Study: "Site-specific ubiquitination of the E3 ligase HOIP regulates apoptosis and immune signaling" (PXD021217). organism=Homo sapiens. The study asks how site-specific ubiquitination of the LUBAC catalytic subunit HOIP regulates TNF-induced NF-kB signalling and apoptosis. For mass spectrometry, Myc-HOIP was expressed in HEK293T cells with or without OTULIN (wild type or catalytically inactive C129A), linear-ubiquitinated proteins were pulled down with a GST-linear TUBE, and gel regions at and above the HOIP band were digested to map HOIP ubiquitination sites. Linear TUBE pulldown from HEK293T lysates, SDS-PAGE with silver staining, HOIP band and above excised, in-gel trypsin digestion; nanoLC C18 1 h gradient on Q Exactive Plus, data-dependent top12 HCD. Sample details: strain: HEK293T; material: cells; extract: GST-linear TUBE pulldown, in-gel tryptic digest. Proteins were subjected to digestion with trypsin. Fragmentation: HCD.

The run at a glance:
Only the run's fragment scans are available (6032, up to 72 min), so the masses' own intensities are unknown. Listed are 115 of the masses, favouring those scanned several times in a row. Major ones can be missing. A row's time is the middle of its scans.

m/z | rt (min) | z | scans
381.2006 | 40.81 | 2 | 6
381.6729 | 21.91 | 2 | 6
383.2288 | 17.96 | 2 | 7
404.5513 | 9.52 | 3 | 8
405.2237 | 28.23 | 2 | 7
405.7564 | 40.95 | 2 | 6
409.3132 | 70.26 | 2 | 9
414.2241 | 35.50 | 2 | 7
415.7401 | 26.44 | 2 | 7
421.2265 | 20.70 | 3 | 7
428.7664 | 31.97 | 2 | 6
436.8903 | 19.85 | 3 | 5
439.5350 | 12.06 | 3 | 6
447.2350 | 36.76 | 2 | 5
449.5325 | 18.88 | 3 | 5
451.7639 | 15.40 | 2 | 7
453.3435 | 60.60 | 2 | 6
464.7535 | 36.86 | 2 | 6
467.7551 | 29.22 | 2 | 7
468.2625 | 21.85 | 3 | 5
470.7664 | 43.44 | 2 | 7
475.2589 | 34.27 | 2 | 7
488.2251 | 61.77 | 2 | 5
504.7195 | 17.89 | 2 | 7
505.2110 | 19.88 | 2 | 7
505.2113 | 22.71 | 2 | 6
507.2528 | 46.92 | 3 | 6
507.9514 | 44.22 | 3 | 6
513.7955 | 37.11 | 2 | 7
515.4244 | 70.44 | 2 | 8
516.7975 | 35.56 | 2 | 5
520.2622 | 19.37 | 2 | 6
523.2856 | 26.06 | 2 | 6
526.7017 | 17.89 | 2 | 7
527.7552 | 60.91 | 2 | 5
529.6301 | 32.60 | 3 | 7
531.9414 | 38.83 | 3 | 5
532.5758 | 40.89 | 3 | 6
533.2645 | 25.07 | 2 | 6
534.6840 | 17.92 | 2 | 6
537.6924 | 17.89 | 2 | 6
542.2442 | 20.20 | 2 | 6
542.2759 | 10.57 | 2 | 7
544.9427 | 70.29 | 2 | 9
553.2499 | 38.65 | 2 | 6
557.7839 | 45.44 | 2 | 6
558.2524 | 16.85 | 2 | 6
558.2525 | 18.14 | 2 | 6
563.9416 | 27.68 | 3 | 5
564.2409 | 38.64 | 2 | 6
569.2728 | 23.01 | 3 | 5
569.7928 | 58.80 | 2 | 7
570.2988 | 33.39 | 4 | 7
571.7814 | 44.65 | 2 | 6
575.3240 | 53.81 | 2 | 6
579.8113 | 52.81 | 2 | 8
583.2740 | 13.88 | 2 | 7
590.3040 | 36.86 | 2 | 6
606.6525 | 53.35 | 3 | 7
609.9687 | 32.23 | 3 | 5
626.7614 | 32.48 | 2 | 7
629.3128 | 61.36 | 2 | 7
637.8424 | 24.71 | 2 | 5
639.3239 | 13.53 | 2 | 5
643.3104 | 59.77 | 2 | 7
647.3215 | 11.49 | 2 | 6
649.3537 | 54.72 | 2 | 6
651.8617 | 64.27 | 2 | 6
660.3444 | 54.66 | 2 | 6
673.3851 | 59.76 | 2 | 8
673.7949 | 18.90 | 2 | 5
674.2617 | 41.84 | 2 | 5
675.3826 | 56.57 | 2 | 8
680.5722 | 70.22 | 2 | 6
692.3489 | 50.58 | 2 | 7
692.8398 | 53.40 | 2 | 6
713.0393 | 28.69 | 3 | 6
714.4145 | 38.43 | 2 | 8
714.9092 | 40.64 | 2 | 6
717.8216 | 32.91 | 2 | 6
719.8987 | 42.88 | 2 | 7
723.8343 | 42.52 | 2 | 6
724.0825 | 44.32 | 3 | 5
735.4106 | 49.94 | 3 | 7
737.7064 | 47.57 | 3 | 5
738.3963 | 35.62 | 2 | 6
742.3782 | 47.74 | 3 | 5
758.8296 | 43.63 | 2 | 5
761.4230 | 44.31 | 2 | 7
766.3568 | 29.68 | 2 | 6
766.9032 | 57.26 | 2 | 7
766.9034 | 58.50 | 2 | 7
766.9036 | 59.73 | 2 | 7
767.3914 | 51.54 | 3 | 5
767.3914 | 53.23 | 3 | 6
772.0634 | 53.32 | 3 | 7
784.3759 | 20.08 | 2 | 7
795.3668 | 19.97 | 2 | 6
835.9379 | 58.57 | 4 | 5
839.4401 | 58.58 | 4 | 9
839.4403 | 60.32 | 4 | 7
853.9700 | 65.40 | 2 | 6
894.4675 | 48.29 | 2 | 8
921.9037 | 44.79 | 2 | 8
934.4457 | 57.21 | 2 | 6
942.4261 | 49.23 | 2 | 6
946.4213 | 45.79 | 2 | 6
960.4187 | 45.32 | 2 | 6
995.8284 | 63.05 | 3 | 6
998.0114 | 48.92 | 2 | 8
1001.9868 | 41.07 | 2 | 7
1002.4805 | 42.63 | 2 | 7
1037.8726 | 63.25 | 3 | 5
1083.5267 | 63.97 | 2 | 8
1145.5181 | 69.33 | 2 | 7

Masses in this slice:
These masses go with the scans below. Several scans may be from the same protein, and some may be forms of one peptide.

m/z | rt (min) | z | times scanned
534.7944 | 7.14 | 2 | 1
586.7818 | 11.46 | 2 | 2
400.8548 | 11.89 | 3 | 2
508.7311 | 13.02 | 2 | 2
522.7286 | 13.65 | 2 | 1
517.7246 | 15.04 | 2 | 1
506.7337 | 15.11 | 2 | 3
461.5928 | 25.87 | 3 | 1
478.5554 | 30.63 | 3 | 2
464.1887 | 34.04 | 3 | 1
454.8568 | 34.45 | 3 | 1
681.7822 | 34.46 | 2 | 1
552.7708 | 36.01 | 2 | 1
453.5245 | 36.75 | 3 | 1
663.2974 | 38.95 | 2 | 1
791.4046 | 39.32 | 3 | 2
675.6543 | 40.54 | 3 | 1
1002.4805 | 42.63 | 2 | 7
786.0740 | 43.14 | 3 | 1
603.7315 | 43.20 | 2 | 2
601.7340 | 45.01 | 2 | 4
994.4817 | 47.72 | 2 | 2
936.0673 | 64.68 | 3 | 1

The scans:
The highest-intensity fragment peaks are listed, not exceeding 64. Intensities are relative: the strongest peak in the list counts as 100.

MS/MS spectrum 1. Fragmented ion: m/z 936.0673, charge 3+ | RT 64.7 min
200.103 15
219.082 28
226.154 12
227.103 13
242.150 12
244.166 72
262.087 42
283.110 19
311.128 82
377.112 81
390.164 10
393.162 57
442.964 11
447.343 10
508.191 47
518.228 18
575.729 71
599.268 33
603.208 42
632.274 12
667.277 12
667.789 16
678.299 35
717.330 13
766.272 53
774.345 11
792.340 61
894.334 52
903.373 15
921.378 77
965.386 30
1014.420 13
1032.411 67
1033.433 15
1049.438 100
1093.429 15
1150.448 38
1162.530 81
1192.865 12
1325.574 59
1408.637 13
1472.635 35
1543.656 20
Explained peaks: 244.166 is y2, 393.162 is y3, 508.191 is y4, 678.299 is y6, 792.340 is y7, 921.378 is y8, 1049.438 is y9, 1162.530 is y10, 1325.574 is y11, 1472.635 is y12, 1543.656 is y13, 262.087 is b2, 377.112 is b3, 603.208 is b5, 766.272 is b6, 894.334 is b7, 1093.429 is b9, 1150.448 is b10, 226.154 is y2-H2O, 903.373 is y8-H2O, 1032.411 is y9-NH3, 200.103 is int(QA), 219.082 is int(AM[+15.9949]), 227.103 is int(PE), 242.150 is int(LQ), 390.164 is int(PEY), 518.228 is int(PEYQ)
Putative peptide: M[+15.9949]NDPEYQAQGLAM[+15.9949]YLQENGIDC[+45.9877]PK [fairly confident]
From: E3 ubiquitin-protein ligase RNF31 (RNF31, Q96EP0)

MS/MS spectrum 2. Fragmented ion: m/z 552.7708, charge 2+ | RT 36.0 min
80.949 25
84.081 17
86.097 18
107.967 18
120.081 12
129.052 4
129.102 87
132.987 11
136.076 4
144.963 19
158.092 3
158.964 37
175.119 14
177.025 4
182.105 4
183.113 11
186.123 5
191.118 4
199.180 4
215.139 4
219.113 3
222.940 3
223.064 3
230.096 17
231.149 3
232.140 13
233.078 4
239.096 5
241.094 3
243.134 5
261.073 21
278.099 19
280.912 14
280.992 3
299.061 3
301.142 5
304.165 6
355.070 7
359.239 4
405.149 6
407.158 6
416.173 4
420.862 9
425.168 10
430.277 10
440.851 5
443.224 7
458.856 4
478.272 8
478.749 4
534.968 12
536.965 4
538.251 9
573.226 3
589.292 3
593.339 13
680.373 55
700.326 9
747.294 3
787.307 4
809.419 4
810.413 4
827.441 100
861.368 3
Explained peaks: 175.119 is y1, 359.239 is y3, 430.277 is y4, 593.339 is y5, 680.373 is y6, 827.441 is y7, 478.272 is y8^2+, 278.099 is b2, 425.168 is b3, 158.092 is y1-NH3, 810.413 is y7-NH3, 261.073 is b2-NH3, 407.158 is b3-H2O, 84.081 is imm K-NH3, 86.097 is imm L/I, 120.081 is imm F, 136.076 is imm Y
Putative peptide: C[+45.9877]KFSYALAR [fairly confident]
From: E3 ubiquitin-protein ligase RNF31 (RNF31, Q96EP0)

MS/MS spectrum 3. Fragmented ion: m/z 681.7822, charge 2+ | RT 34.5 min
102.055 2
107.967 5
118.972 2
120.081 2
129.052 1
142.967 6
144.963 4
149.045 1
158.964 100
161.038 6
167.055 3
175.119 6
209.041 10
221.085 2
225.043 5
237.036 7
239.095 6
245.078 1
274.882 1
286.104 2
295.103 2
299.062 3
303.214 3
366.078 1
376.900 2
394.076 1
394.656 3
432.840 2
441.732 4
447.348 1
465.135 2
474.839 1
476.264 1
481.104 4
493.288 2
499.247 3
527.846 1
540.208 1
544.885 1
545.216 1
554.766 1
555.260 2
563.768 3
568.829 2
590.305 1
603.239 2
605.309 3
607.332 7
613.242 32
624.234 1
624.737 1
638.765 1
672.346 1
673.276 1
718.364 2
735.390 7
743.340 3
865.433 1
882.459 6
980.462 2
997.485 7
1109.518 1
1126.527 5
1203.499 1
Explained peaks: 175.119 is y1, 303.214 is y2, 493.288 is y3, 607.332 is y4, 735.390 is y5, 882.459 is y6, 441.732 is y6^2+, 997.485 is y7, 499.247 is y7^2+, 1126.527 is y8, 563.768 is y8^2+, 237.036 is b2, 366.078 is b3, 481.104 is b4, 476.264 is y3-NH3, 590.305 is y4-NH3, 718.364 is y5-NH3, 865.433 is y6-NH3, 980.462 is y7-NH3, 554.766 is y8-H2O^2+, 555.260 is y8-NH3^2+, 209.041 is a2, 394.076 is int(C[+45.9877]ED), 102.055 is imm E, 120.081 is imm F
Putative peptide: SC[+45.9877]EDFQNW[+3.9949]KR [tentative]
From: E3 ubiquitin-protein ligase RNF31 (RNF31, Q96EP0), if the peptide is right

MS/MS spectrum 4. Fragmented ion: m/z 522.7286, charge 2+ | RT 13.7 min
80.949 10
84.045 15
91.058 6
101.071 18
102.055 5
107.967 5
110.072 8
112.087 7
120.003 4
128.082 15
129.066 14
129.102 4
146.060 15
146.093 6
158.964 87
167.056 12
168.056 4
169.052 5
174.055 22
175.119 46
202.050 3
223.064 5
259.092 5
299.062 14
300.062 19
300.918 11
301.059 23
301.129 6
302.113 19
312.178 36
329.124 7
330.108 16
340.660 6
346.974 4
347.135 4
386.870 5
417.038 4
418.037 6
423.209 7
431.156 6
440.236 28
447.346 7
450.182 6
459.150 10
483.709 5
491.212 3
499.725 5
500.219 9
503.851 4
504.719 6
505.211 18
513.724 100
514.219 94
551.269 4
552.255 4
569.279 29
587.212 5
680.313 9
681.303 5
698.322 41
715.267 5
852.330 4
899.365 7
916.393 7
Explained peaks: 175.119 is y1, 312.178 is y2, 440.236 is y3, 569.279 is y4, 698.322 is y5, 916.393 is y6, 347.135 is b2, 423.209 is y3-NH3, 551.269 is y4-H2O, 552.255 is y4-NH3, 680.313 is y5-H2O, 340.660 is y5-H2O^2+, 899.365 is y6-NH3, 450.182 is y6-NH3^2+, 329.124 is b2-H2O, 330.108 is b2-NH3, 459.150 is b3-NH3, 587.212 is b4-H2O, 715.267 is b5-H2O, 852.330 is b6-H2O, 101.071 is a1, 513.724 is precursor-H2O^2+, 514.219 is precursor-NH3^2+, 259.092 is int(EE), 84.045 is imm E-H2O, 102.055 is imm E, 110.072 is imm H, 112.087 is imm R-NH3
Putative peptide: QW[Dioxidation]EEQHR [fairly confident]
From: E3 ubiquitin-protein ligase RNF31 (RNF31, Q96EP0)

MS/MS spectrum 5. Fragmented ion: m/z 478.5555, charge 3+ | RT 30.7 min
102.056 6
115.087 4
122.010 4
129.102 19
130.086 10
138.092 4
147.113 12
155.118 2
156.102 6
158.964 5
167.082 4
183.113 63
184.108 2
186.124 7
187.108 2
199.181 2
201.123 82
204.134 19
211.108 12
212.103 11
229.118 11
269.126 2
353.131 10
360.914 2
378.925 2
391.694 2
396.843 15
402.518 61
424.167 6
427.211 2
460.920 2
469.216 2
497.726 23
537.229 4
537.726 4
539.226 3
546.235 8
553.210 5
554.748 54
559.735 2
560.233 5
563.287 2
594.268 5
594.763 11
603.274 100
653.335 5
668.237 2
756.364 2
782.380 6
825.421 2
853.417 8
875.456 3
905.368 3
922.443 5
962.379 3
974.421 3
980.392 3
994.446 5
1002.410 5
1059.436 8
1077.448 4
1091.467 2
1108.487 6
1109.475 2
Explained peaks: 147.113 is y1, 204.134 is y2, 353.131 is y3, 424.167 is y4, 553.210 is y5, 668.237 is y6, 469.216 is y8^2+, 994.446 is y9, 497.726 is y9^2+, 1108.487 is y10, 554.748 is y10^2+, 603.274 is y11^2+, 402.518 is y11^3+, 229.118 is b2, 129.102 is y1-H2O, 130.086 is y1-NH3, 186.124 is y2-H2O, 187.108 is y2-NH3, 1091.467 is y10-NH3, 546.235 is y10-NH3^2+, 594.268 is y11-H2O^2+, 594.763 is y11-NH3^2+, 211.108 is b2-H2O, 102.056 is a1, 201.123 is a2, 184.108 is int(PN-CO), 212.103 is int(PN), 269.126 is int(PNG), 653.335 is int(PNGLRD)
Putative peptide: EVPNGLRDEAC[+45.9877]GK [fairly confident]
From: E3 ubiquitin-protein ligase RNF31 (RNF31, Q96EP0)

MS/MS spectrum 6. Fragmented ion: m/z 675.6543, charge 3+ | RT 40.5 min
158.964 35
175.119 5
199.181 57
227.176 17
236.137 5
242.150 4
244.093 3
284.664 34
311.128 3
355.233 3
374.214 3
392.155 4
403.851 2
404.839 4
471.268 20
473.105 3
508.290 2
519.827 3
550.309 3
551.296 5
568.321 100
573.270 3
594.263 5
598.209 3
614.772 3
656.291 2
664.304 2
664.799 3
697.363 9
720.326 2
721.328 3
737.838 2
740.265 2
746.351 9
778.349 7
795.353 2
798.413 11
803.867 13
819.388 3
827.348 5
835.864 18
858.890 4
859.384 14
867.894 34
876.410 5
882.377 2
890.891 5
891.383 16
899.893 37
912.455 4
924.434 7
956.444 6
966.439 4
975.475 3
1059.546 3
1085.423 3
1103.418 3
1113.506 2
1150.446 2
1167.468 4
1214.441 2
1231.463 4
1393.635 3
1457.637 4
Explained peaks: no ion series assigned
Putative peptide: no reliable match

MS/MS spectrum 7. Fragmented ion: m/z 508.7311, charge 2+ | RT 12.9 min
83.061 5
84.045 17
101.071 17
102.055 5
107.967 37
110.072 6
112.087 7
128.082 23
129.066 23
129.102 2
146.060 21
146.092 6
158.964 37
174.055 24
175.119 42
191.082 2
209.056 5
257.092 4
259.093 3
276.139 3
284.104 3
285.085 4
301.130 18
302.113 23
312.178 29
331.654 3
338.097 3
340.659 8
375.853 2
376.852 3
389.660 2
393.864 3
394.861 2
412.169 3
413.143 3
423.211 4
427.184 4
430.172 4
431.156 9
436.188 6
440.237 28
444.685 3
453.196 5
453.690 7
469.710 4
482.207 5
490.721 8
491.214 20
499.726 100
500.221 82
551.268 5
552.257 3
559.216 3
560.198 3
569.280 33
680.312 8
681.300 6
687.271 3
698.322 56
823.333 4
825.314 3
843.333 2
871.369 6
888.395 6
Relative to scan 4, the neutral mass is about 28.00 Da lighter. Shared peaks include that scan's y1, y2, y3, y4 and y5. Moved by the same mass: scan 4's y6 to 888.395.
Explained peaks: 175.119 is y1, 312.178 is y2, 440.237 is y3, 569.280 is y4, 698.322 is y5, 888.395 is y6, 423.211 is y3-NH3, 551.268 is y4-H2O, 552.257 is y4-NH3, 276.139 is y4-H2O^2+, 680.312 is y5-H2O, 681.300 is y5-NH3, 340.659 is y5-H2O^2+, 871.369 is y6-NH3, 436.188 is y6-NH3^2+, 301.130 is b2-H2O, 302.113 is b2-NH3, 430.172 is b3-H2O, 431.156 is b3-NH3, 559.216 is b4-H2O, 560.198 is b4-NH3, 687.271 is b5-H2O, 825.314 is b6-NH3, 101.071 is a1, 499.726 is precursor-H2O^2+, 500.221 is precursor-NH3^2+, 259.093 is int(EE), 84.045 is imm E-H2O, 102.055 is imm E, 110.072 is imm H, 112.087 is imm R-NH3
Putative peptide: QW[Trp->Kynurenin]EEQHR [fairly confident]
From: E3 ubiquitin-protein ligase RNF31 (RNF31, Q96EP0)

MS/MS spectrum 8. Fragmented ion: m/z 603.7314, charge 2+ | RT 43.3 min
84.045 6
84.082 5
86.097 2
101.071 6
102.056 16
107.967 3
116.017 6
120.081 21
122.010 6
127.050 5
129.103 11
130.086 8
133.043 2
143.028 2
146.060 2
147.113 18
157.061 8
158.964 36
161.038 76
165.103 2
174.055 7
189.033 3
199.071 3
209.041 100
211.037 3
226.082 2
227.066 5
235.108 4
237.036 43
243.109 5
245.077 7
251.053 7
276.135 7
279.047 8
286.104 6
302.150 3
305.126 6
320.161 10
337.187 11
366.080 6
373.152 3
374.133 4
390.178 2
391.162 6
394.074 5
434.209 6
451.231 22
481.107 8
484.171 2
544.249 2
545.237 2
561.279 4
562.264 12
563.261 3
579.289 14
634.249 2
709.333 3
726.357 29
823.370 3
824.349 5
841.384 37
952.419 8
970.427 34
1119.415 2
Explained peaks: 147.113 is y1, 337.187 is y2, 451.231 is y3, 579.289 is y4, 726.357 is y5, 841.384 is y6, 970.427 is y7, 1119.415 is y8, 237.036 is b2, 366.080 is b3, 481.107 is b4, 129.103 is y1-H2O, 130.086 is y1-NH3, 320.161 is y2-NH3, 561.279 is y4-H2O, 562.264 is y4-NH3, 709.333 is y5-NH3, 823.370 is y6-H2O, 952.419 is y7-H2O, 209.041 is a2, 227.066 is int(ED-H2O), 243.109 is int(QN), 245.077 is int(ED), 251.053 is int(C[+45.9877]E-CO), 276.135 is int(FQ), 279.047 is int(C[+45.9877]E), 305.126 is int(NW[+3.9949]), 390.178 is int(FQN), 391.162 is int(DFQ), 394.074 is int(C[+45.9877]ED), 84.045 is imm E-H2O, 84.082 is imm K-NH3, 101.071 is imm Q, 102.056 is imm E, 120.081 is imm F
Putative peptide: SC[+45.9877]EDFQNW[+3.9949]K [tentative]
From: E3 ubiquitin-protein ligase RNF31 (RNF31, Q96EP0), if the peptide is right

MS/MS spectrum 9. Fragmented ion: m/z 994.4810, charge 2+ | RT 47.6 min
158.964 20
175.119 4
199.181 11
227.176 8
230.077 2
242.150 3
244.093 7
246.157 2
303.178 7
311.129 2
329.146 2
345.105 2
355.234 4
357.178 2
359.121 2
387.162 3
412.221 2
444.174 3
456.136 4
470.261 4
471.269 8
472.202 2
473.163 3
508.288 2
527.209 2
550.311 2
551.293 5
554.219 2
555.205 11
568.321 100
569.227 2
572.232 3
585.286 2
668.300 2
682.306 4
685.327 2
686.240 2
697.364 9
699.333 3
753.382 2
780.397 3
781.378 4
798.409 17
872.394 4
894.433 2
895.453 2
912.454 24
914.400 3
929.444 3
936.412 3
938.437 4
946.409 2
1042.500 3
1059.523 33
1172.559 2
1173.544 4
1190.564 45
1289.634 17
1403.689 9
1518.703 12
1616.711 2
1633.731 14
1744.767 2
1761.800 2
Explained peaks: 175.119 is y1, 246.157 is y2, 303.178 is y3, 471.269 is y5, 568.321 is y6, 697.364 is y7, 912.454 is y9, 1059.523 is y10, 1289.634 is y12, 1518.703 is y14, 1633.731 is y15, 1761.800 is y16, 227.176 is b2, 355.234 is b3, 470.261 is b4, 585.286 is b5, 699.333 is b6, 929.444 is b8, 551.293 is y6-NH3, 1042.500 is y10-NH3, 1616.711 is y15-NH3, 1744.767 is y16-NH3, 872.394 is y16-H2O^2+, 682.306 is b6-NH3, 780.397 is b7-H2O, 781.378 is b7-NH3, 199.181 is a2, 230.077 is int(N[Deamidated]N), 242.150 is int(LQ), 244.093 is int(QD), 329.146 is int(N[Deamidated]NV), 345.105 is int(DN[Deamidated]N), 357.178 is int(LQD), 359.121 is int(QDN[Deamidated]), 444.174 is int(DN[Deamidated]NV), 472.202 is int(LQDN[Deamidated]), 473.163 is int(QDN[Deamidated]N)
Putative peptide: LLQDN[Deamidated]NVMFNTEPPAGAR [confident]
From: E3 ubiquitin-protein ligase RNF31 (RNF31, Q96EP0)

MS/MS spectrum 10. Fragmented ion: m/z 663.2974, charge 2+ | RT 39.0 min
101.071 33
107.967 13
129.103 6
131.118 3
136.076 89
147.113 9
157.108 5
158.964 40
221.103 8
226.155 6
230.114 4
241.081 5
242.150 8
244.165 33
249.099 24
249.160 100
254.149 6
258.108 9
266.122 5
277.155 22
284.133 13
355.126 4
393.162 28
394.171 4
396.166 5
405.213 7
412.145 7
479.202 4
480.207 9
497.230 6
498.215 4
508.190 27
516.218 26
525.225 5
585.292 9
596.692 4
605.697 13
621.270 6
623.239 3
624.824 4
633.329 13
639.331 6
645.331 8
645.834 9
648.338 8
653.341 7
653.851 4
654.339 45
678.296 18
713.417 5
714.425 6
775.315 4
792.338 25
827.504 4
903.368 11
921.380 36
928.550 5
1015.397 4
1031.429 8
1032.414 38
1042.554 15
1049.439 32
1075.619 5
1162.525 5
Compared with scan 1, this peptide measures about 1480.60 Da lighter. The peaks in common include scan 1's y2, y3, y4, y6, y7, y8, y9 and y10.
Explained peaks: 147.113 is y1, 244.165 is y2, 393.162 is y3, 508.190 is y4, 621.270 is y5, 678.296 is y6, 792.338 is y7, 921.380 is y8, 1049.439 is y9, 525.225 is y9^2+, 1162.525 is y10, 277.155 is b2, 405.213 is b3, 129.103 is y1-H2O, 226.155 is y2-H2O, 775.315 is y7-NH3, 903.368 is y8-H2O, 1031.429 is y9-H2O, 1032.414 is y9-NH3, 516.218 is y9-H2O^2+, 249.160 is a2, 230.114 is int(QE-CO), 242.150 is int(LQ), 258.108 is int(QE), 101.071 is imm Q, 136.076 is imm Y
Putative peptide: YLQENGIDC[+45.9877]PK [fairly confident]
From: E3 ubiquitin-protein ligase RNF31 (RNF31, Q96EP0)

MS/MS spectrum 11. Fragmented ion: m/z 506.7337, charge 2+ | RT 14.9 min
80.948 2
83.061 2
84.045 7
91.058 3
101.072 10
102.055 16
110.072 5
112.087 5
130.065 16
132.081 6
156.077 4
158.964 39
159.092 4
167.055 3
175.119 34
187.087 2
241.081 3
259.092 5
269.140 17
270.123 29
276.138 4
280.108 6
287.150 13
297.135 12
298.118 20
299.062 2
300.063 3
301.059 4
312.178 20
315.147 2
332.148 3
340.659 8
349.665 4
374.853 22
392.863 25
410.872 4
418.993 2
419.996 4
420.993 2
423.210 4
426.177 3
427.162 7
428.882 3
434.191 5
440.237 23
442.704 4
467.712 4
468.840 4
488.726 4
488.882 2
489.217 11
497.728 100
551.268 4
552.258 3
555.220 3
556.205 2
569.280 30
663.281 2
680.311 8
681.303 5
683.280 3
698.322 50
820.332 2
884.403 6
Relative to scan 7, this peptide measures about 3.99 Da lighter. Recurring here: scan 7's y1, y2, y3, y4 and y5. Shifted by that mass: scan 7's y6 to 884.403.
Explained peaks: 175.119 is y1, 312.178 is y2, 440.237 is y3, 569.280 is y4, 698.322 is y5, 349.665 is y5^2+, 884.403 is y6, 442.704 is y6^2+, 315.147 is b2, 423.210 is y3-NH3, 551.268 is y4-H2O, 552.258 is y4-NH3, 276.138 is y4-H2O^2+, 680.311 is y5-H2O, 340.659 is y5-H2O^2+, 434.191 is y6-NH3^2+, 297.135 is b2-H2O, 298.118 is b2-NH3, 426.177 is b3-H2O, 427.162 is b3-NH3, 555.220 is b4-H2O, 556.205 is b4-NH3, 683.280 is b5-H2O, 820.332 is b6-H2O, 101.072 is a1, 287.150 is a2, 497.728 is precursor-H2O^2+, 241.081 is int(EE-H2O), 259.092 is int(EE), 84.045 is imm E-H2O, 102.055 is imm E, 110.072 is imm H, 112.087 is imm R-NH3, 159.092 is imm W
Putative peptide: QWEEQHR [confident]
From: E3 ubiquitin-protein ligase RNF31 (RNF31, Q96EP0)

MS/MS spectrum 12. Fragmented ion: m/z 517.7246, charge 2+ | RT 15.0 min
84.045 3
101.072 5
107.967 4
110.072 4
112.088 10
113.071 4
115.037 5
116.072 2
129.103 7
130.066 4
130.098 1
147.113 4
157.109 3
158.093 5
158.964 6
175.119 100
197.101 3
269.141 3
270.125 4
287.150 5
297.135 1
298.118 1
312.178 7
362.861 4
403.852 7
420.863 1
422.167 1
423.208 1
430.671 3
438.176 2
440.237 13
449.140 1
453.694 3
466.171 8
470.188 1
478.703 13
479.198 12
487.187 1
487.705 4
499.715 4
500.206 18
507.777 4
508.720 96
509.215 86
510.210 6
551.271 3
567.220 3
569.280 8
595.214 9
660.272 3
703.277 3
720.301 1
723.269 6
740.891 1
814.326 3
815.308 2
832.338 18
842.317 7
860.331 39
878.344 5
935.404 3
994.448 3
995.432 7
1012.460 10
Against scan 11, this peptide measures about 21.98 Da heavier. Recurring here: that scan's y1, y2, y3 and y4. Shifted by that mass, divided by the ion's charge: that scan's y5 to 720.301, y6^2+ to 453.694.
Explained peaks: 175.119 is y1, 312.178 is y2, 440.237 is y3, 569.280 is y4, 720.301 is y5, 453.694 is y6^2+, 466.171 is b3, 595.214 is b4, 723.269 is b5, 860.331 is b6, 430.671 is b6^2+, 157.109 is y1-H2O, 158.093 is y1-NH3, 423.208 is y3-NH3, 551.271 is y4-H2O, 703.277 is y5-NH3, 297.135 is b2-H2O, 298.118 is b2-NH3, 449.140 is b3-NH3, 842.317 is b6-H2O, 101.072 is a1, 287.150 is a2, 438.176 is a3, 567.220 is a4, 832.338 is a6, 508.720 is precursor-H2O^2+, 509.215 is precursor-NH3^2+, 84.045 is imm E-H2O, 110.072 is imm H, 112.088 is imm R-NH3
Putative peptide: QWEEQHR + a sodium ion in place of a proton (+21.982 Da) (site open) [fairly confident]
From: E3 ubiquitin-protein ligase RNF31 (RNF31, Q96EP0)

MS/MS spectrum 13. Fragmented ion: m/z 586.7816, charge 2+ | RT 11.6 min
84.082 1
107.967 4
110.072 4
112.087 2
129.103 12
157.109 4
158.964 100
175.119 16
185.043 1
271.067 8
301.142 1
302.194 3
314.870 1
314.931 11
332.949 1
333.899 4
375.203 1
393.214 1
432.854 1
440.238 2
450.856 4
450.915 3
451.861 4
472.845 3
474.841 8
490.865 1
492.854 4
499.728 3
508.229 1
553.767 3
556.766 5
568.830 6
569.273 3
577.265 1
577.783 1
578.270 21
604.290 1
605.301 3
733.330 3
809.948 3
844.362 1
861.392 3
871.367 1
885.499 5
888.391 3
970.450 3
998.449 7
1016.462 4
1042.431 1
Against scan 7, the neutral mass is about 156.10 Da heavier. Shared peaks include scan 7's y1, y3, y4 and y6.
Explained peaks: 175.119 is y1, 440.238 is y3, 569.273 is y4, 888.391 is y6, 1016.462 is y7, 604.290 is b4, 733.330 is b5, 861.392 is b6, 998.449 is b7, 499.728 is b7^2+, 157.109 is y1-H2O, 871.367 is y6-NH3, 844.362 is b6-NH3, 970.450 is a7, 577.783 is precursor-H2O^2+, 578.270 is precursor-NH3^2+, 110.072 is imm H, 112.087 is imm R-NH3
Putative peptide: RQW[Trp->Kynurenin]EEQHR [fairly confident]
From: E3 ubiquitin-protein ligase RNF31 (RNF31, Q96EP0)

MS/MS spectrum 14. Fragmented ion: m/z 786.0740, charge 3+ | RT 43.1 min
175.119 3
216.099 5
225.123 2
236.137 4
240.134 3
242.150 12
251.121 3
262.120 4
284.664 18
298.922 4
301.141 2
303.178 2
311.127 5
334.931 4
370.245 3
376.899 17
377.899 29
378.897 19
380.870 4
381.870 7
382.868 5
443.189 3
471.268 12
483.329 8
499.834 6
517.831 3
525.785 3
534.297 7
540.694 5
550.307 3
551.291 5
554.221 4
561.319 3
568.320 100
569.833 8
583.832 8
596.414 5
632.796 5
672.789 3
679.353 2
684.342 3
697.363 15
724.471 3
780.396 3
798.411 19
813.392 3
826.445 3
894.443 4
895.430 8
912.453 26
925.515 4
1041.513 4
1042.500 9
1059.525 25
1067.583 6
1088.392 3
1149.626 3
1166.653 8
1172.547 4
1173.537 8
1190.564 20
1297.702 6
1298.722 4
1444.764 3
Against scan 9, the neutral mass is about 368.25 Da heavier. Recurring here: scan 9's y1, y3, y5, y6, y7, y9 and y10. Moved by the same mass: scan 9's b6 to 1067.583 (b9 here), b8 to 1297.702 (b11 here).
Explained peaks: 175.119 is y1, 303.178 is y3, 471.268 is y5, 236.137 is y5^2+, 568.320 is y6, 284.664 is y6^2+, 697.363 is y7, 798.411 is y8, 912.453 is y9, 1059.525 is y10, 1190.564 is y11, 242.150 is b2, 370.245 is b3, 483.329 is b4, 596.414 is b5, 724.471 is b6, 1067.583 is b9, 534.297 is b9^2+, 1166.653 is b10, 583.832 is b10^2+, 1297.702 is b11, 1444.764 is b12, 551.291 is y6-NH3, 679.353 is y7-H2O, 894.443 is y9-H2O, 895.430 is y9-NH3, 1041.513 is y10-H2O, 1042.500 is y10-NH3, 1172.547 is y11-H2O, 1173.537 is y11-NH3, 225.123 is b2-NH3, 525.785 is b9-NH3^2+, 1149.626 is b10-NH3, 780.396 is precursor-NH3^3+, 216.099 is int(NT), 262.120 is int(FN), 443.189 is int(DNNV)
Putative peptide: LQKLLQDNNVMFNTEPPAGAR [confident]
From: E3 ubiquitin-protein ligase RNF31 (RNF31, Q96EP0)

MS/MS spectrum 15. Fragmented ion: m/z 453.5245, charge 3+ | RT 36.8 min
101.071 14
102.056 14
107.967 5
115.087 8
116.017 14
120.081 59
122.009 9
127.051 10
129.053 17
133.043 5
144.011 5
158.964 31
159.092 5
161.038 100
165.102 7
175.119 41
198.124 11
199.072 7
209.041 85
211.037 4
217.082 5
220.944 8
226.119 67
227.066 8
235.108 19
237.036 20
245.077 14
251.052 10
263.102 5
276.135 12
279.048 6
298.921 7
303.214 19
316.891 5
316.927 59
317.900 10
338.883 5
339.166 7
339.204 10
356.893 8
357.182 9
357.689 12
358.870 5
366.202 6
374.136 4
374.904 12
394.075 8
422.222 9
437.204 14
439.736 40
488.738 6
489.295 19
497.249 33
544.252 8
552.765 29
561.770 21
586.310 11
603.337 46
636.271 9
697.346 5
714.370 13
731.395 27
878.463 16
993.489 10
Explained peaks: 175.119 is y1, 303.214 is y2, 489.295 is y3, 603.337 is y4, 731.395 is y5, 366.202 is y5^2+, 878.463 is y6, 439.736 is y6^2+, 993.489 is y7, 497.249 is y7^2+, 561.770 is y8^2+, 636.271 is y9^2+, 237.036 is b2, 586.310 is y4-NH3, 714.370 is y5-NH3, 357.689 is y5-NH3^2+, 488.738 is y7-NH3^2+, 552.765 is y8-H2O^2+, 209.041 is a2, 217.082 is int(ED-CO), 227.066 is int(ED-H2O), 235.108 is int(DF-CO), 245.077 is int(ED), 251.052 is int(C[+45.9877]E-CO), 263.102 is int(DF), 276.135 is int(FQ), 279.048 is int(C[+45.9877]E), 394.075 is int(C[+45.9877]ED), 101.071 is imm Q, 102.056 is imm E, 120.081 is imm F, 159.092 is imm W
Putative peptide: SC[+45.9877]EDFQNWKR [fairly confident]
From: E3 ubiquitin-protein ligase RNF31 (RNF31, Q96EP0)

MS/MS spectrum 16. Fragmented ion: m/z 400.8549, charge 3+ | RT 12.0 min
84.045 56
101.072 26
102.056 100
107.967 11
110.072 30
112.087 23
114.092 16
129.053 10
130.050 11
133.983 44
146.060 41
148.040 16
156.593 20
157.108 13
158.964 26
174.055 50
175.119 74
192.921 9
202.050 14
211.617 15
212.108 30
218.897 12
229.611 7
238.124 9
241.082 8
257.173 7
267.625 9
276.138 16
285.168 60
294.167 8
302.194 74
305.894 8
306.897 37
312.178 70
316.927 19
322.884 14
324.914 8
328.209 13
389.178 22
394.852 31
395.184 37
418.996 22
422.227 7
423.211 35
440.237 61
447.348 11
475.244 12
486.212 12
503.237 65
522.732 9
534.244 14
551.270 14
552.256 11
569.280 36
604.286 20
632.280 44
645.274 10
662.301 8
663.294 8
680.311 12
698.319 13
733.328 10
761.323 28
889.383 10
Against scan 4, the neutral mass is about 156.10 Da heavier. Recurring here: scan 4's y1, y2, y3, y4 and y5. Moved by the same mass: scan 4's b2 to 503.237 (b3 here).
Explained peaks: 175.119 is y1, 312.178 is y2, 156.593 is y2^2+, 440.237 is y3, 569.280 is y4, 698.319 is y5, 522.732 is y7^2+, 285.168 is b2, 503.237 is b3, 632.280 is b4, 761.323 is b5, 889.383 is b6, 157.108 is y1-H2O, 294.167 is y2-H2O, 422.227 is y3-H2O, 423.211 is y3-NH3, 212.108 is y3-NH3^2+, 551.270 is y4-H2O, 552.256 is y4-NH3, 276.138 is y4-H2O^2+, 680.311 is y5-H2O, 486.212 is b3-NH3, 257.173 is a2, 475.244 is a3, 604.286 is a4, 733.328 is a5, 394.852 is precursor-H2O^3+, 395.184 is precursor-NH3^3+, 84.045 is imm E-H2O, 101.072 is imm Q, 102.056 is imm E, 110.072 is imm H, 112.087 is imm R-NH3
Putative peptide: RQW[Dioxidation]EEQHR [fairly confident]
From: E3 ubiquitin-protein ligase RNF31 (RNF31, Q96EP0)

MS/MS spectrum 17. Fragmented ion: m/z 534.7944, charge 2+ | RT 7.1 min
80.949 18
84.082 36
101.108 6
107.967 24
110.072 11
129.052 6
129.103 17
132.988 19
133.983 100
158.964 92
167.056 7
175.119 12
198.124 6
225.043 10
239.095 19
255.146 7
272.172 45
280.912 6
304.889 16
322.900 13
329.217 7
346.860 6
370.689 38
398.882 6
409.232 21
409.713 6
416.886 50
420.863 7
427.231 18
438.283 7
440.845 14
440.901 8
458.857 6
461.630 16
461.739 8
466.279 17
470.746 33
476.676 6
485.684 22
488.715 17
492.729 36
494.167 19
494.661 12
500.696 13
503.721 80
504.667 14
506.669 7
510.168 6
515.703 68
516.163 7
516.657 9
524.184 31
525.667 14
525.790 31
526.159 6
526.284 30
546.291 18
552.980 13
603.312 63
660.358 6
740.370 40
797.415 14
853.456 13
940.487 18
Explained peaks: 175.119 is y1, 272.172 is y2, 409.232 is y3, 546.291 is y4, 603.312 is y5, 740.370 is y6, 370.689 is y6^2+, 853.456 is y7, 427.231 is y7^2+, 940.487 is y8, 470.746 is y8^2+, 329.217 is b3, 466.279 is b4, 660.358 is b6, 797.415 is b7, 255.146 is y2-NH3, 461.739 is y8-H2O^2+, 198.124 is b2-H2O, 101.108 is a1, 438.283 is a4, 525.790 is precursor-H2O^2+, 526.284 is precursor-NH3^2+, 84.082 is imm K-NH3, 110.072 is imm H
Putative peptide: KSLHGHHPR [confident]
From: E3 ubiquitin-protein ligase RNF31 (RNF31, Q96EP0)

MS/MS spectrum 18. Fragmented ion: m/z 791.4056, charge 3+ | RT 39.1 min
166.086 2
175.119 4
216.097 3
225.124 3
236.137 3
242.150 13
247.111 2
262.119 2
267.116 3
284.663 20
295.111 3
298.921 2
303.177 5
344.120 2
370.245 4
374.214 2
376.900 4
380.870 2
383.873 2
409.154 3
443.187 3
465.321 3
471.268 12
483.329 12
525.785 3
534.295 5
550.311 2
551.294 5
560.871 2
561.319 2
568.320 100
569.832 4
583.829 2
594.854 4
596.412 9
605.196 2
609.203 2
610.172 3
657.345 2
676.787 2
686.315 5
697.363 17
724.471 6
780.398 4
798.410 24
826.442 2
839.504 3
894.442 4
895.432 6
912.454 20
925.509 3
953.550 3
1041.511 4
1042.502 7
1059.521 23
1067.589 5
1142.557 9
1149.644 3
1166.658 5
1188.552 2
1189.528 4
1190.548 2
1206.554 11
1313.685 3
Against scan 14, this peptide measures about 15.99 Da heavier. The peaks in common include scan 14's y5, y5^2+, y6, y6^2+, y7, y8, y9 and y10. Moved by the same mass: scan 14's b11 to 1313.685, y11 to 1206.554.
Explained peaks: 175.119 is y1, 303.177 is y3, 374.214 is y4, 471.268 is y5, 236.137 is y5^2+, 568.320 is y6, 284.663 is y6^2+, 697.363 is y7, 798.410 is y8, 912.454 is y9, 1059.521 is y10, 1206.554 is y11, 242.150 is b2, 370.245 is b3, 483.329 is b4, 596.412 is b5, 724.471 is b6, 839.504 is b7, 1067.589 is b9, 534.295 is b9^2+, 1166.658 is b10, 583.829 is b10^2+, 1313.685 is b11, 657.345 is b11^2+, 551.294 is y6-NH3, 780.398 is y8-H2O, 894.442 is y9-H2O, 895.432 is y9-NH3, 1041.511 is y10-H2O, 1042.502 is y10-NH3, 1142.557 is y11-CH4SO, 1188.552 is y11-H2O, 1189.528 is y11-NH3, 225.124 is b2-NH3, 465.321 is b4-H2O, 525.785 is b9-NH3^2+, 216.097 is int(NT), 247.111 is int(VM[Oxidation]), 262.119 is int(FN), 267.116 is int(M[Oxidation]F-CO), 295.111 is int(M[Oxidation]F), 344.120 is int(DNN), 409.154 is int(M[Oxidation]FN), 443.187 is int(DNNV)
Putative peptide: LQKLLQDNNVM[Oxidation]FNTEPPAGAR [confident]
From: E3 ubiquitin-protein ligase RNF31 (RNF31, Q96EP0)

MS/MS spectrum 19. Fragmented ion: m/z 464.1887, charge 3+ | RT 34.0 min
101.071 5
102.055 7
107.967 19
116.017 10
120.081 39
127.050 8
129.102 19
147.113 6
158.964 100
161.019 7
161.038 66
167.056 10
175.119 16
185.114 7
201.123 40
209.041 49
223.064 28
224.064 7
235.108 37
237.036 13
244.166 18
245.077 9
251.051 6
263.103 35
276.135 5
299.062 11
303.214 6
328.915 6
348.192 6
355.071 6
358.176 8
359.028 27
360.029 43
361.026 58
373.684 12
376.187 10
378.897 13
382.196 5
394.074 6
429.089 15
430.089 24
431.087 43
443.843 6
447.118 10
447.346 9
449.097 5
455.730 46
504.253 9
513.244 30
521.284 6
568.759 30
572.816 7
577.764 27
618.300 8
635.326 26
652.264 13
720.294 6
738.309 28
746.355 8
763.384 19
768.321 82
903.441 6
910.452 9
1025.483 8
Explained peaks: 175.119 is y1, 303.214 is y2, 521.284 is y3, 635.326 is y4, 763.384 is y5, 382.196 is y5^2+, 910.452 is y6, 455.730 is y6^2+, 1025.483 is y7, 513.244 is y7^2+, 577.764 is y8^2+, 652.264 is y9^2+, 237.036 is b2, 504.253 is y3-NH3, 618.300 is y4-NH3, 746.355 is y5-NH3, 373.684 is y5-NH3^2+, 568.759 is y8-H2O^2+, 209.041 is a2, 394.074 is int(C[+45.9877]ED), 101.071 is imm Q, 102.055 is imm E, 120.081 is imm F
Putative peptide: SC[+45.9877]EDFQNW[+31.9898]KR [tentative]
From: E3 ubiquitin-protein ligase RNF31 (RNF31, Q96EP0), if the peptide is right

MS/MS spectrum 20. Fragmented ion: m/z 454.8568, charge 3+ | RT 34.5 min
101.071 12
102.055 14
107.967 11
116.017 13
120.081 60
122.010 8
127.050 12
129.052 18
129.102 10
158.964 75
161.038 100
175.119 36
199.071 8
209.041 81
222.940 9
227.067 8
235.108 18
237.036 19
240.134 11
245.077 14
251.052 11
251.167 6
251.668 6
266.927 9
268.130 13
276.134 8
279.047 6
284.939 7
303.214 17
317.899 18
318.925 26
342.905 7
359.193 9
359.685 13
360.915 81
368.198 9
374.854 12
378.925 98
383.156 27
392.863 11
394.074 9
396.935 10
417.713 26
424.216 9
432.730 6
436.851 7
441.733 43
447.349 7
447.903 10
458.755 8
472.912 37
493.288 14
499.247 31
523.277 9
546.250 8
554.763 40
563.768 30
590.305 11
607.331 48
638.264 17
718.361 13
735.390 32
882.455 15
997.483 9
Explained peaks: 175.119 is y1, 303.214 is y2, 493.288 is y3, 607.331 is y4, 735.390 is y5, 368.198 is y5^2+, 882.455 is y6, 441.733 is y6^2+, 997.483 is y7, 499.247 is y7^2+, 563.768 is y8^2+, 638.264 is y9^2+, 237.036 is b2, 590.305 is y4-NH3, 718.361 is y5-NH3, 359.685 is y5-NH3^2+, 554.763 is y8-H2O^2+, 209.041 is a2, 394.074 is int(C[+45.9877]ED), 101.071 is imm Q, 102.055 is imm E, 120.081 is imm F
Putative peptide: SC[+45.9877]EDFQNW[+3.9949]KR [tentative]
From: E3 ubiquitin-protein ligase RNF31 (RNF31, Q96EP0), if the peptide is right

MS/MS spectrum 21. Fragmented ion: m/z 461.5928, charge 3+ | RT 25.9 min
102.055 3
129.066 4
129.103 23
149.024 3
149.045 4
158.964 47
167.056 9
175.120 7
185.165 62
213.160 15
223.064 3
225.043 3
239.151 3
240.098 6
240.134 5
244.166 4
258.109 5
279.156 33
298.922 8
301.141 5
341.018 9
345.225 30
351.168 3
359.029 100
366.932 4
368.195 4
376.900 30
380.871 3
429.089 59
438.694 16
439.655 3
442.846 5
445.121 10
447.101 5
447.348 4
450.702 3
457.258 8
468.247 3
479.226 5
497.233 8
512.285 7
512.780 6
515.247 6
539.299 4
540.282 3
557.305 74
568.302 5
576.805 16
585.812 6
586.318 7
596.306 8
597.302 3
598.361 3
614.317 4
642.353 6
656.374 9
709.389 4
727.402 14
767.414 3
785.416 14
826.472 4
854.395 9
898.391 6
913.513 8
Explained peaks: 175.120 is y1, 345.225 is y3, 557.305 is y5, 279.156 is y5^2+, 656.374 is y6, 785.416 is y7, 913.513 is y8, 457.258 is y8^2+, 585.812 is y10^2+, 642.353 is y11^2+, 213.160 is b2, 598.361 is b5, 727.402 is b6, 826.472 is b7, 540.282 is y5-NH3, 767.414 is y7-H2O, 512.285 is y9-H2O^2+, 512.780 is y9-NH3^2+, 576.805 is y10-H2O^2+, 709.389 is b6-H2O, 185.165 is a2, 240.098 is int(EQ-H2O), 258.109 is int(EQ), 515.247 is int(EQKE), 102.055 is imm E, 586.318 is y10^2+ isotope
Putative peptide: VIEQKEVPN[Deamidated]GLR [confident]
From: E3 ubiquitin-protein ligase RNF31 (RNF31, Q96EP0)

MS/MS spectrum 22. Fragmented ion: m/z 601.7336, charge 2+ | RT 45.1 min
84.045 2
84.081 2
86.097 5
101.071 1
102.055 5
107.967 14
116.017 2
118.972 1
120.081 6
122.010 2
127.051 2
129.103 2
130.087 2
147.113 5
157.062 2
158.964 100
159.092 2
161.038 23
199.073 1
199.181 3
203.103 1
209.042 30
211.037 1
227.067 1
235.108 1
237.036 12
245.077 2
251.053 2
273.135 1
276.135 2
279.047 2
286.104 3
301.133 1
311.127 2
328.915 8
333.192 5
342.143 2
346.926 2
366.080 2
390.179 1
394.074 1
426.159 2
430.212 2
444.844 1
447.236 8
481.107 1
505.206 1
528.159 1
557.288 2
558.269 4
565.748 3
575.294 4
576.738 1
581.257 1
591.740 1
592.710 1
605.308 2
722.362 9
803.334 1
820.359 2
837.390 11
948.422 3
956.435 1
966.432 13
Relative to scan 15, this peptide measures about 156.10 Da lighter. Recurring here: that scan's b2. Shifted by that mass: that scan's y2 to 147.113 (y1 here), y3 to 333.192 (y2 here), y4 to 447.236 (y3 here), y5 to 575.294 (y4 here), y6 to 722.362 (y5 here).
Explained peaks: 147.113 is y1, 333.192 is y2, 447.236 is y3, 575.294 is y4, 722.362 is y5, 837.390 is y6, 966.432 is y7, 237.036 is b2, 366.080 is b3, 481.107 is b4, 129.103 is y1-H2O, 130.087 is y1-NH3, 430.212 is y3-NH3, 558.269 is y4-NH3, 820.359 is y6-NH3, 948.422 is y7-H2O, 209.042 is a2, 390.179 is int(FQN), 394.074 is int(C[+45.9877]ED), 505.206 is int(DFQN), 84.045 is imm E-H2O, 84.081 is imm K-NH3, 101.071 is imm Q, 102.055 is imm E, 120.081 is imm F, 159.092 is imm W
Putative peptide: SC[+45.9877]EDFQNWK [fairly confident]
From: E3 ubiquitin-protein ligase RNF31 (RNF31, Q96EP0)

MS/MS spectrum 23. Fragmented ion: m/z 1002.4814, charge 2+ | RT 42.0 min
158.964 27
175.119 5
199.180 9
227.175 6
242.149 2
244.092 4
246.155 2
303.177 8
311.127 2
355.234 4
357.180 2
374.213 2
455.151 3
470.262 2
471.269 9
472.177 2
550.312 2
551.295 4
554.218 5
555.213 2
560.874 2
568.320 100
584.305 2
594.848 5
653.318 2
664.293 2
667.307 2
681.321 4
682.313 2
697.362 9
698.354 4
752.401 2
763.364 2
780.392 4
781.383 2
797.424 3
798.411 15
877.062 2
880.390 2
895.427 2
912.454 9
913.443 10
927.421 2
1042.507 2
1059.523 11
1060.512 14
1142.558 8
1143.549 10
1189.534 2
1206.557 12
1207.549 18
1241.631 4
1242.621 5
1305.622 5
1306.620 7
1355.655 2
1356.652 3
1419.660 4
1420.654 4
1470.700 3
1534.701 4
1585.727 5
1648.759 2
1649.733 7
Relative to scan 9, the neutral mass is about 16.00 Da heavier. Recurring here: scan 9's b3, b4, y1, y2, y3, y5, y6 and y7. Moved by the same mass: scan 9's y14 to 1534.701, y15 to 1649.733.
Explained peaks: 175.119 is y1, 246.155 is y2, 303.177 is y3, 374.213 is y4, 471.269 is y5, 568.320 is y6, 697.362 is y7, 798.411 is y8, 913.443 is y9, 1060.512 is y10, 1207.549 is y11, 1306.620 is y12, 1420.654 is y13, 1534.701 is y14, 1649.733 is y15, 227.175 is b2, 355.234 is b3, 470.262 is b4, 584.305 is b5, 698.354 is b6, 797.424 is b7, 1206.557 is b10, 551.295 is y6-NH3, 781.383 is y8-NH3, 895.427 is y9-H2O, 1042.507 is y10-H2O, 1143.549 is y11-CH4SO, 1242.621 is y12-CH4SO, 1356.652 is y13-CH4SO, 1470.700 is y14-CH4SO, 1585.727 is y15-CH4SO, 880.390 is y16-H2O^2+, 681.321 is b6-NH3, 780.392 is b7-NH3, 927.421 is b8-NH3, 1189.534 is b10-NH3, 199.180 is a2, 242.149 is int(LQ), 244.092 is int(QD), 357.180 is int(LQD), 472.177 is int(QDNN)
Putative peptide: LLQDNNVM[Oxidation]FN[Deamidated]TEPPAGAR [leaning]; else LLQDNN[Deamidated]VM[Oxidation]FNTEPPAGAR [doubtful]
The peaks do not settle the modification site.
From: E3 ubiquitin-protein ligase RNF31 (RNF31, Q96EP0)

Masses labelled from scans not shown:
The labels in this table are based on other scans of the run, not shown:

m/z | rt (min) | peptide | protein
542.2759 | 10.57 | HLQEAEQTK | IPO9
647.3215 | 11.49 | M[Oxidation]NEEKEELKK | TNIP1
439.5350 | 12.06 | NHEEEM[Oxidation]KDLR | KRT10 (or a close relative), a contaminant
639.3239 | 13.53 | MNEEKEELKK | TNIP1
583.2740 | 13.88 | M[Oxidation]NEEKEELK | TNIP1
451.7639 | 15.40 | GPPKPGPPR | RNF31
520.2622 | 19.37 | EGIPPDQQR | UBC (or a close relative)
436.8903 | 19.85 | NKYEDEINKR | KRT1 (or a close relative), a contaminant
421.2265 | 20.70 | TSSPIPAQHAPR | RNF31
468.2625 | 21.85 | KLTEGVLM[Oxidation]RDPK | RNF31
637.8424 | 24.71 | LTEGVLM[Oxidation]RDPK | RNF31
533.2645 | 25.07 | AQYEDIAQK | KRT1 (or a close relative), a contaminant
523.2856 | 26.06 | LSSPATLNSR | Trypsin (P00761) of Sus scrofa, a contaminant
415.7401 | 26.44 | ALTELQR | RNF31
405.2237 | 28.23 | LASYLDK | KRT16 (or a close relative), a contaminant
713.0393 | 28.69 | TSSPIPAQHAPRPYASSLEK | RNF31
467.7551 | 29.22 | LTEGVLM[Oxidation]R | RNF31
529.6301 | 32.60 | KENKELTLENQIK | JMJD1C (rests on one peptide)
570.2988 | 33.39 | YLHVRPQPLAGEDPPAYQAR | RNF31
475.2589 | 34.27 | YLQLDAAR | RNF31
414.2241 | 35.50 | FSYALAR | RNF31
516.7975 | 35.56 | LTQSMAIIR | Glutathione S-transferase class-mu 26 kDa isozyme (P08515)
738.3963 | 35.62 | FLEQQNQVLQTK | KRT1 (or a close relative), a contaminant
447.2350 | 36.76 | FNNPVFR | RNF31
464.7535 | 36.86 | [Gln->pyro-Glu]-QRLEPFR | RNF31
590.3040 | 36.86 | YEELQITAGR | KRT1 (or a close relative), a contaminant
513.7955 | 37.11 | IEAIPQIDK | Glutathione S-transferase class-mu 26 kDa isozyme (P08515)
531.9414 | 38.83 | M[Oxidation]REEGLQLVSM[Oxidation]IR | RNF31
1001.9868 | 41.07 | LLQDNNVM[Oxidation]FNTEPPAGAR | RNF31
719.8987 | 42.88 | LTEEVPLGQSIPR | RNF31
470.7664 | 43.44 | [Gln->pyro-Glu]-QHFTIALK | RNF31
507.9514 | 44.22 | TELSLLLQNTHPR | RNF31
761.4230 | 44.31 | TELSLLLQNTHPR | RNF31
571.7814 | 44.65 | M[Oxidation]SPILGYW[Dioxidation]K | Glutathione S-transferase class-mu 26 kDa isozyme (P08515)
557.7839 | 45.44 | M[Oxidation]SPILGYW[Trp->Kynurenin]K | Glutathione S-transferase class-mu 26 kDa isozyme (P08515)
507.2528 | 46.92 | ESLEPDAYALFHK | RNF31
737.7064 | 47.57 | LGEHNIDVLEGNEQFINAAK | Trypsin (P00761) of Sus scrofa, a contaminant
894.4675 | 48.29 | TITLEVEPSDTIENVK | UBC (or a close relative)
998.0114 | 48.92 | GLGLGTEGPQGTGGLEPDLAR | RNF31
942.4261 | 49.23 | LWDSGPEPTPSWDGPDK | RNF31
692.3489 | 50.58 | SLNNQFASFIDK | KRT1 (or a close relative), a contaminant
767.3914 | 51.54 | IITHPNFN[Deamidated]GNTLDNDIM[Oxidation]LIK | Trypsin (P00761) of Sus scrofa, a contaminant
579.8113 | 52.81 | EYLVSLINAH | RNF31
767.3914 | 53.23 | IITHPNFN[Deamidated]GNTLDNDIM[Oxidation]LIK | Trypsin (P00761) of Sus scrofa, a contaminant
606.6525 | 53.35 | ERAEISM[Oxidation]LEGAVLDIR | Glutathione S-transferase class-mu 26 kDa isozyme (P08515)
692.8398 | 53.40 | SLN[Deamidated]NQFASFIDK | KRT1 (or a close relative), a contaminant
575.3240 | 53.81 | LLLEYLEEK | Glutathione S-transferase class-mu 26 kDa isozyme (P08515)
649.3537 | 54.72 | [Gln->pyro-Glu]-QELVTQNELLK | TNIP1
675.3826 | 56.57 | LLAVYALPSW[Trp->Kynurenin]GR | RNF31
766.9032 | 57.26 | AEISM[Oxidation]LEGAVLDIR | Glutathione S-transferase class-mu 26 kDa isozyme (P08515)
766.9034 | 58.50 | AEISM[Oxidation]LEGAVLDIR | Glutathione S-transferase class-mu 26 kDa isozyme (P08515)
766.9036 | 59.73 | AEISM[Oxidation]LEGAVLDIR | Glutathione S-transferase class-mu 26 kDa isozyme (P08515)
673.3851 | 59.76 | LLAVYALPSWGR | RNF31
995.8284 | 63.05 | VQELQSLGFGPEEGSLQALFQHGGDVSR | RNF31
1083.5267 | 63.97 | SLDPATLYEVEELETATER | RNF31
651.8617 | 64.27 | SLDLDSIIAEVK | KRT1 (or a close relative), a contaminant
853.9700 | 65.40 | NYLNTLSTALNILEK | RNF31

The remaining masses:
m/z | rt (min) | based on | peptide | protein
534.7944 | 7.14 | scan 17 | KSLHGHHPR | RNF31
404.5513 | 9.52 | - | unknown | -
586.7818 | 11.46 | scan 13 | RQW[Trp->Kynurenin]EEQHR | RNF31
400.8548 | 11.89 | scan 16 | RQW[Dioxidation]EEQHR | RNF31
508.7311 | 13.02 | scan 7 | QW[Trp->Kynurenin]EEQHR | RNF31
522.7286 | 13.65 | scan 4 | QW[Dioxidation]EEQHR | RNF31
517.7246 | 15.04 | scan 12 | QWEEQHR plus a sodium ion in place of a proton (+21.982 Da), site not determined | RNF31
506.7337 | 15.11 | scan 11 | QWEEQHR | RNF31
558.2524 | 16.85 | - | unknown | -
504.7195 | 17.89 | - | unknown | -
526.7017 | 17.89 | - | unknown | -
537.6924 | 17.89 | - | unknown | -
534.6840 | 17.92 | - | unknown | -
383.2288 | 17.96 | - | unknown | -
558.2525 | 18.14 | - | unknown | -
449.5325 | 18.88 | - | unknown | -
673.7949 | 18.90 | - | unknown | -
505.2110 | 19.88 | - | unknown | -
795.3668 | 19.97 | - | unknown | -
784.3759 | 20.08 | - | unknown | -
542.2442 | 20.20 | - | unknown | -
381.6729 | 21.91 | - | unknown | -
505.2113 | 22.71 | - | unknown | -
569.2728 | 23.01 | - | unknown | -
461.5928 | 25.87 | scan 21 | VIEQKEVPN[Deamidated]GLR | RNF31
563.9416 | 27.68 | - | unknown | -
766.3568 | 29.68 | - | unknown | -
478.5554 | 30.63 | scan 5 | EVPNGLRDEAC[+45.9877]GK | RNF31
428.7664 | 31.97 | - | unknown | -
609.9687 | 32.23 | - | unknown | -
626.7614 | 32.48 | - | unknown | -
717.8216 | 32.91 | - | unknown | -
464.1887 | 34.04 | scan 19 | SC[+45.9877]EDFQNW[+31.9898]KR (only a guess) | RNF31, if the peptide is right
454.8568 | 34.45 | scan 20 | SC[+45.9877]EDFQNW[+3.9949]KR (only a guess) | RNF31, if the peptide is right
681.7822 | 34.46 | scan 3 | SC[+45.9877]EDFQNW[+3.9949]KR (only a guess) | RNF31, if the peptide is right
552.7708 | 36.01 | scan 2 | C[+45.9877]KFSYALAR | RNF31
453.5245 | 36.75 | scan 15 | SC[+45.9877]EDFQNWKR | RNF31
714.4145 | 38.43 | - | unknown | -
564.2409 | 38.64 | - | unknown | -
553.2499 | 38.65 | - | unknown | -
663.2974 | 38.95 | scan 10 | YLQENGIDC[+45.9877]PK | RNF31
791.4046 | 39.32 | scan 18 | LQKLLQDNNVM[Oxidation]FNTEPPAGAR | RNF31
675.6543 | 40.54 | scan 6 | unknown | -
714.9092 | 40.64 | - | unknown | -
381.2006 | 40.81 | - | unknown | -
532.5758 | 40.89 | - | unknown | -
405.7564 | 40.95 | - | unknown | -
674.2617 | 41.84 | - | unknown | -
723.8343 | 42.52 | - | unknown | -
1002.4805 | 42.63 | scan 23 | LLQDNNVM[Oxidation]FN[Deamidated]TEPPAGAR (site uncertain) | RNF31
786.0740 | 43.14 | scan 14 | LQKLLQDNNVMFNTEPPAGAR | RNF31
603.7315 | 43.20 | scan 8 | SC[+45.9877]EDFQNW[+3.9949]K (only a guess) | RNF31, if the peptide is right
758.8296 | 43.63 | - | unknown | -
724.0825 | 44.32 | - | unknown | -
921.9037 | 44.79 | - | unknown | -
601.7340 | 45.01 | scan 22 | SC[+45.9877]EDFQNWK | RNF31
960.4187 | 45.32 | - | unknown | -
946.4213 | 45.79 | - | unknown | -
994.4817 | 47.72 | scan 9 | LLQDN[Deamidated]NVMFNTEPPAGAR | RNF31
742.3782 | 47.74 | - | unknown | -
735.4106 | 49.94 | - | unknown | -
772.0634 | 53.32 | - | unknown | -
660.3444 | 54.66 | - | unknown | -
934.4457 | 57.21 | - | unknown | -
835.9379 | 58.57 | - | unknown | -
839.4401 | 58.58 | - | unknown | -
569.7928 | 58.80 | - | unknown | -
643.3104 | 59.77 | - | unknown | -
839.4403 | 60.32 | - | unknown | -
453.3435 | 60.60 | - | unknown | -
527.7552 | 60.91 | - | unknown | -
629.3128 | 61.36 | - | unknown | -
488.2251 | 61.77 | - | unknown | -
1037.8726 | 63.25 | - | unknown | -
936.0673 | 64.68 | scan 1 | M[+15.9949]NDPEYQAQGLAM[+15.9949]YLQENGIDC[+45.9877]PK | RNF31
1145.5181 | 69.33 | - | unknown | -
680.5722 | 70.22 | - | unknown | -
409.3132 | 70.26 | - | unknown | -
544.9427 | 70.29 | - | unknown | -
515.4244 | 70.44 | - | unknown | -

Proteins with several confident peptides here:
- Scans 1, 2, 4, 5, 7, 9, 10, 11, 12, 13, 14, 15, 16, 17, 18, 21, 22 and 23: 12 peptides of E3 ubiquitin-protein ligase RNF31 (RNF31, Q96EP0). These scans cover residues 830-837, 840-882, 920-928, 942-962 and 971-988 of its 1072 residues. Scans 3, 8, 19 and 20 may belong here too.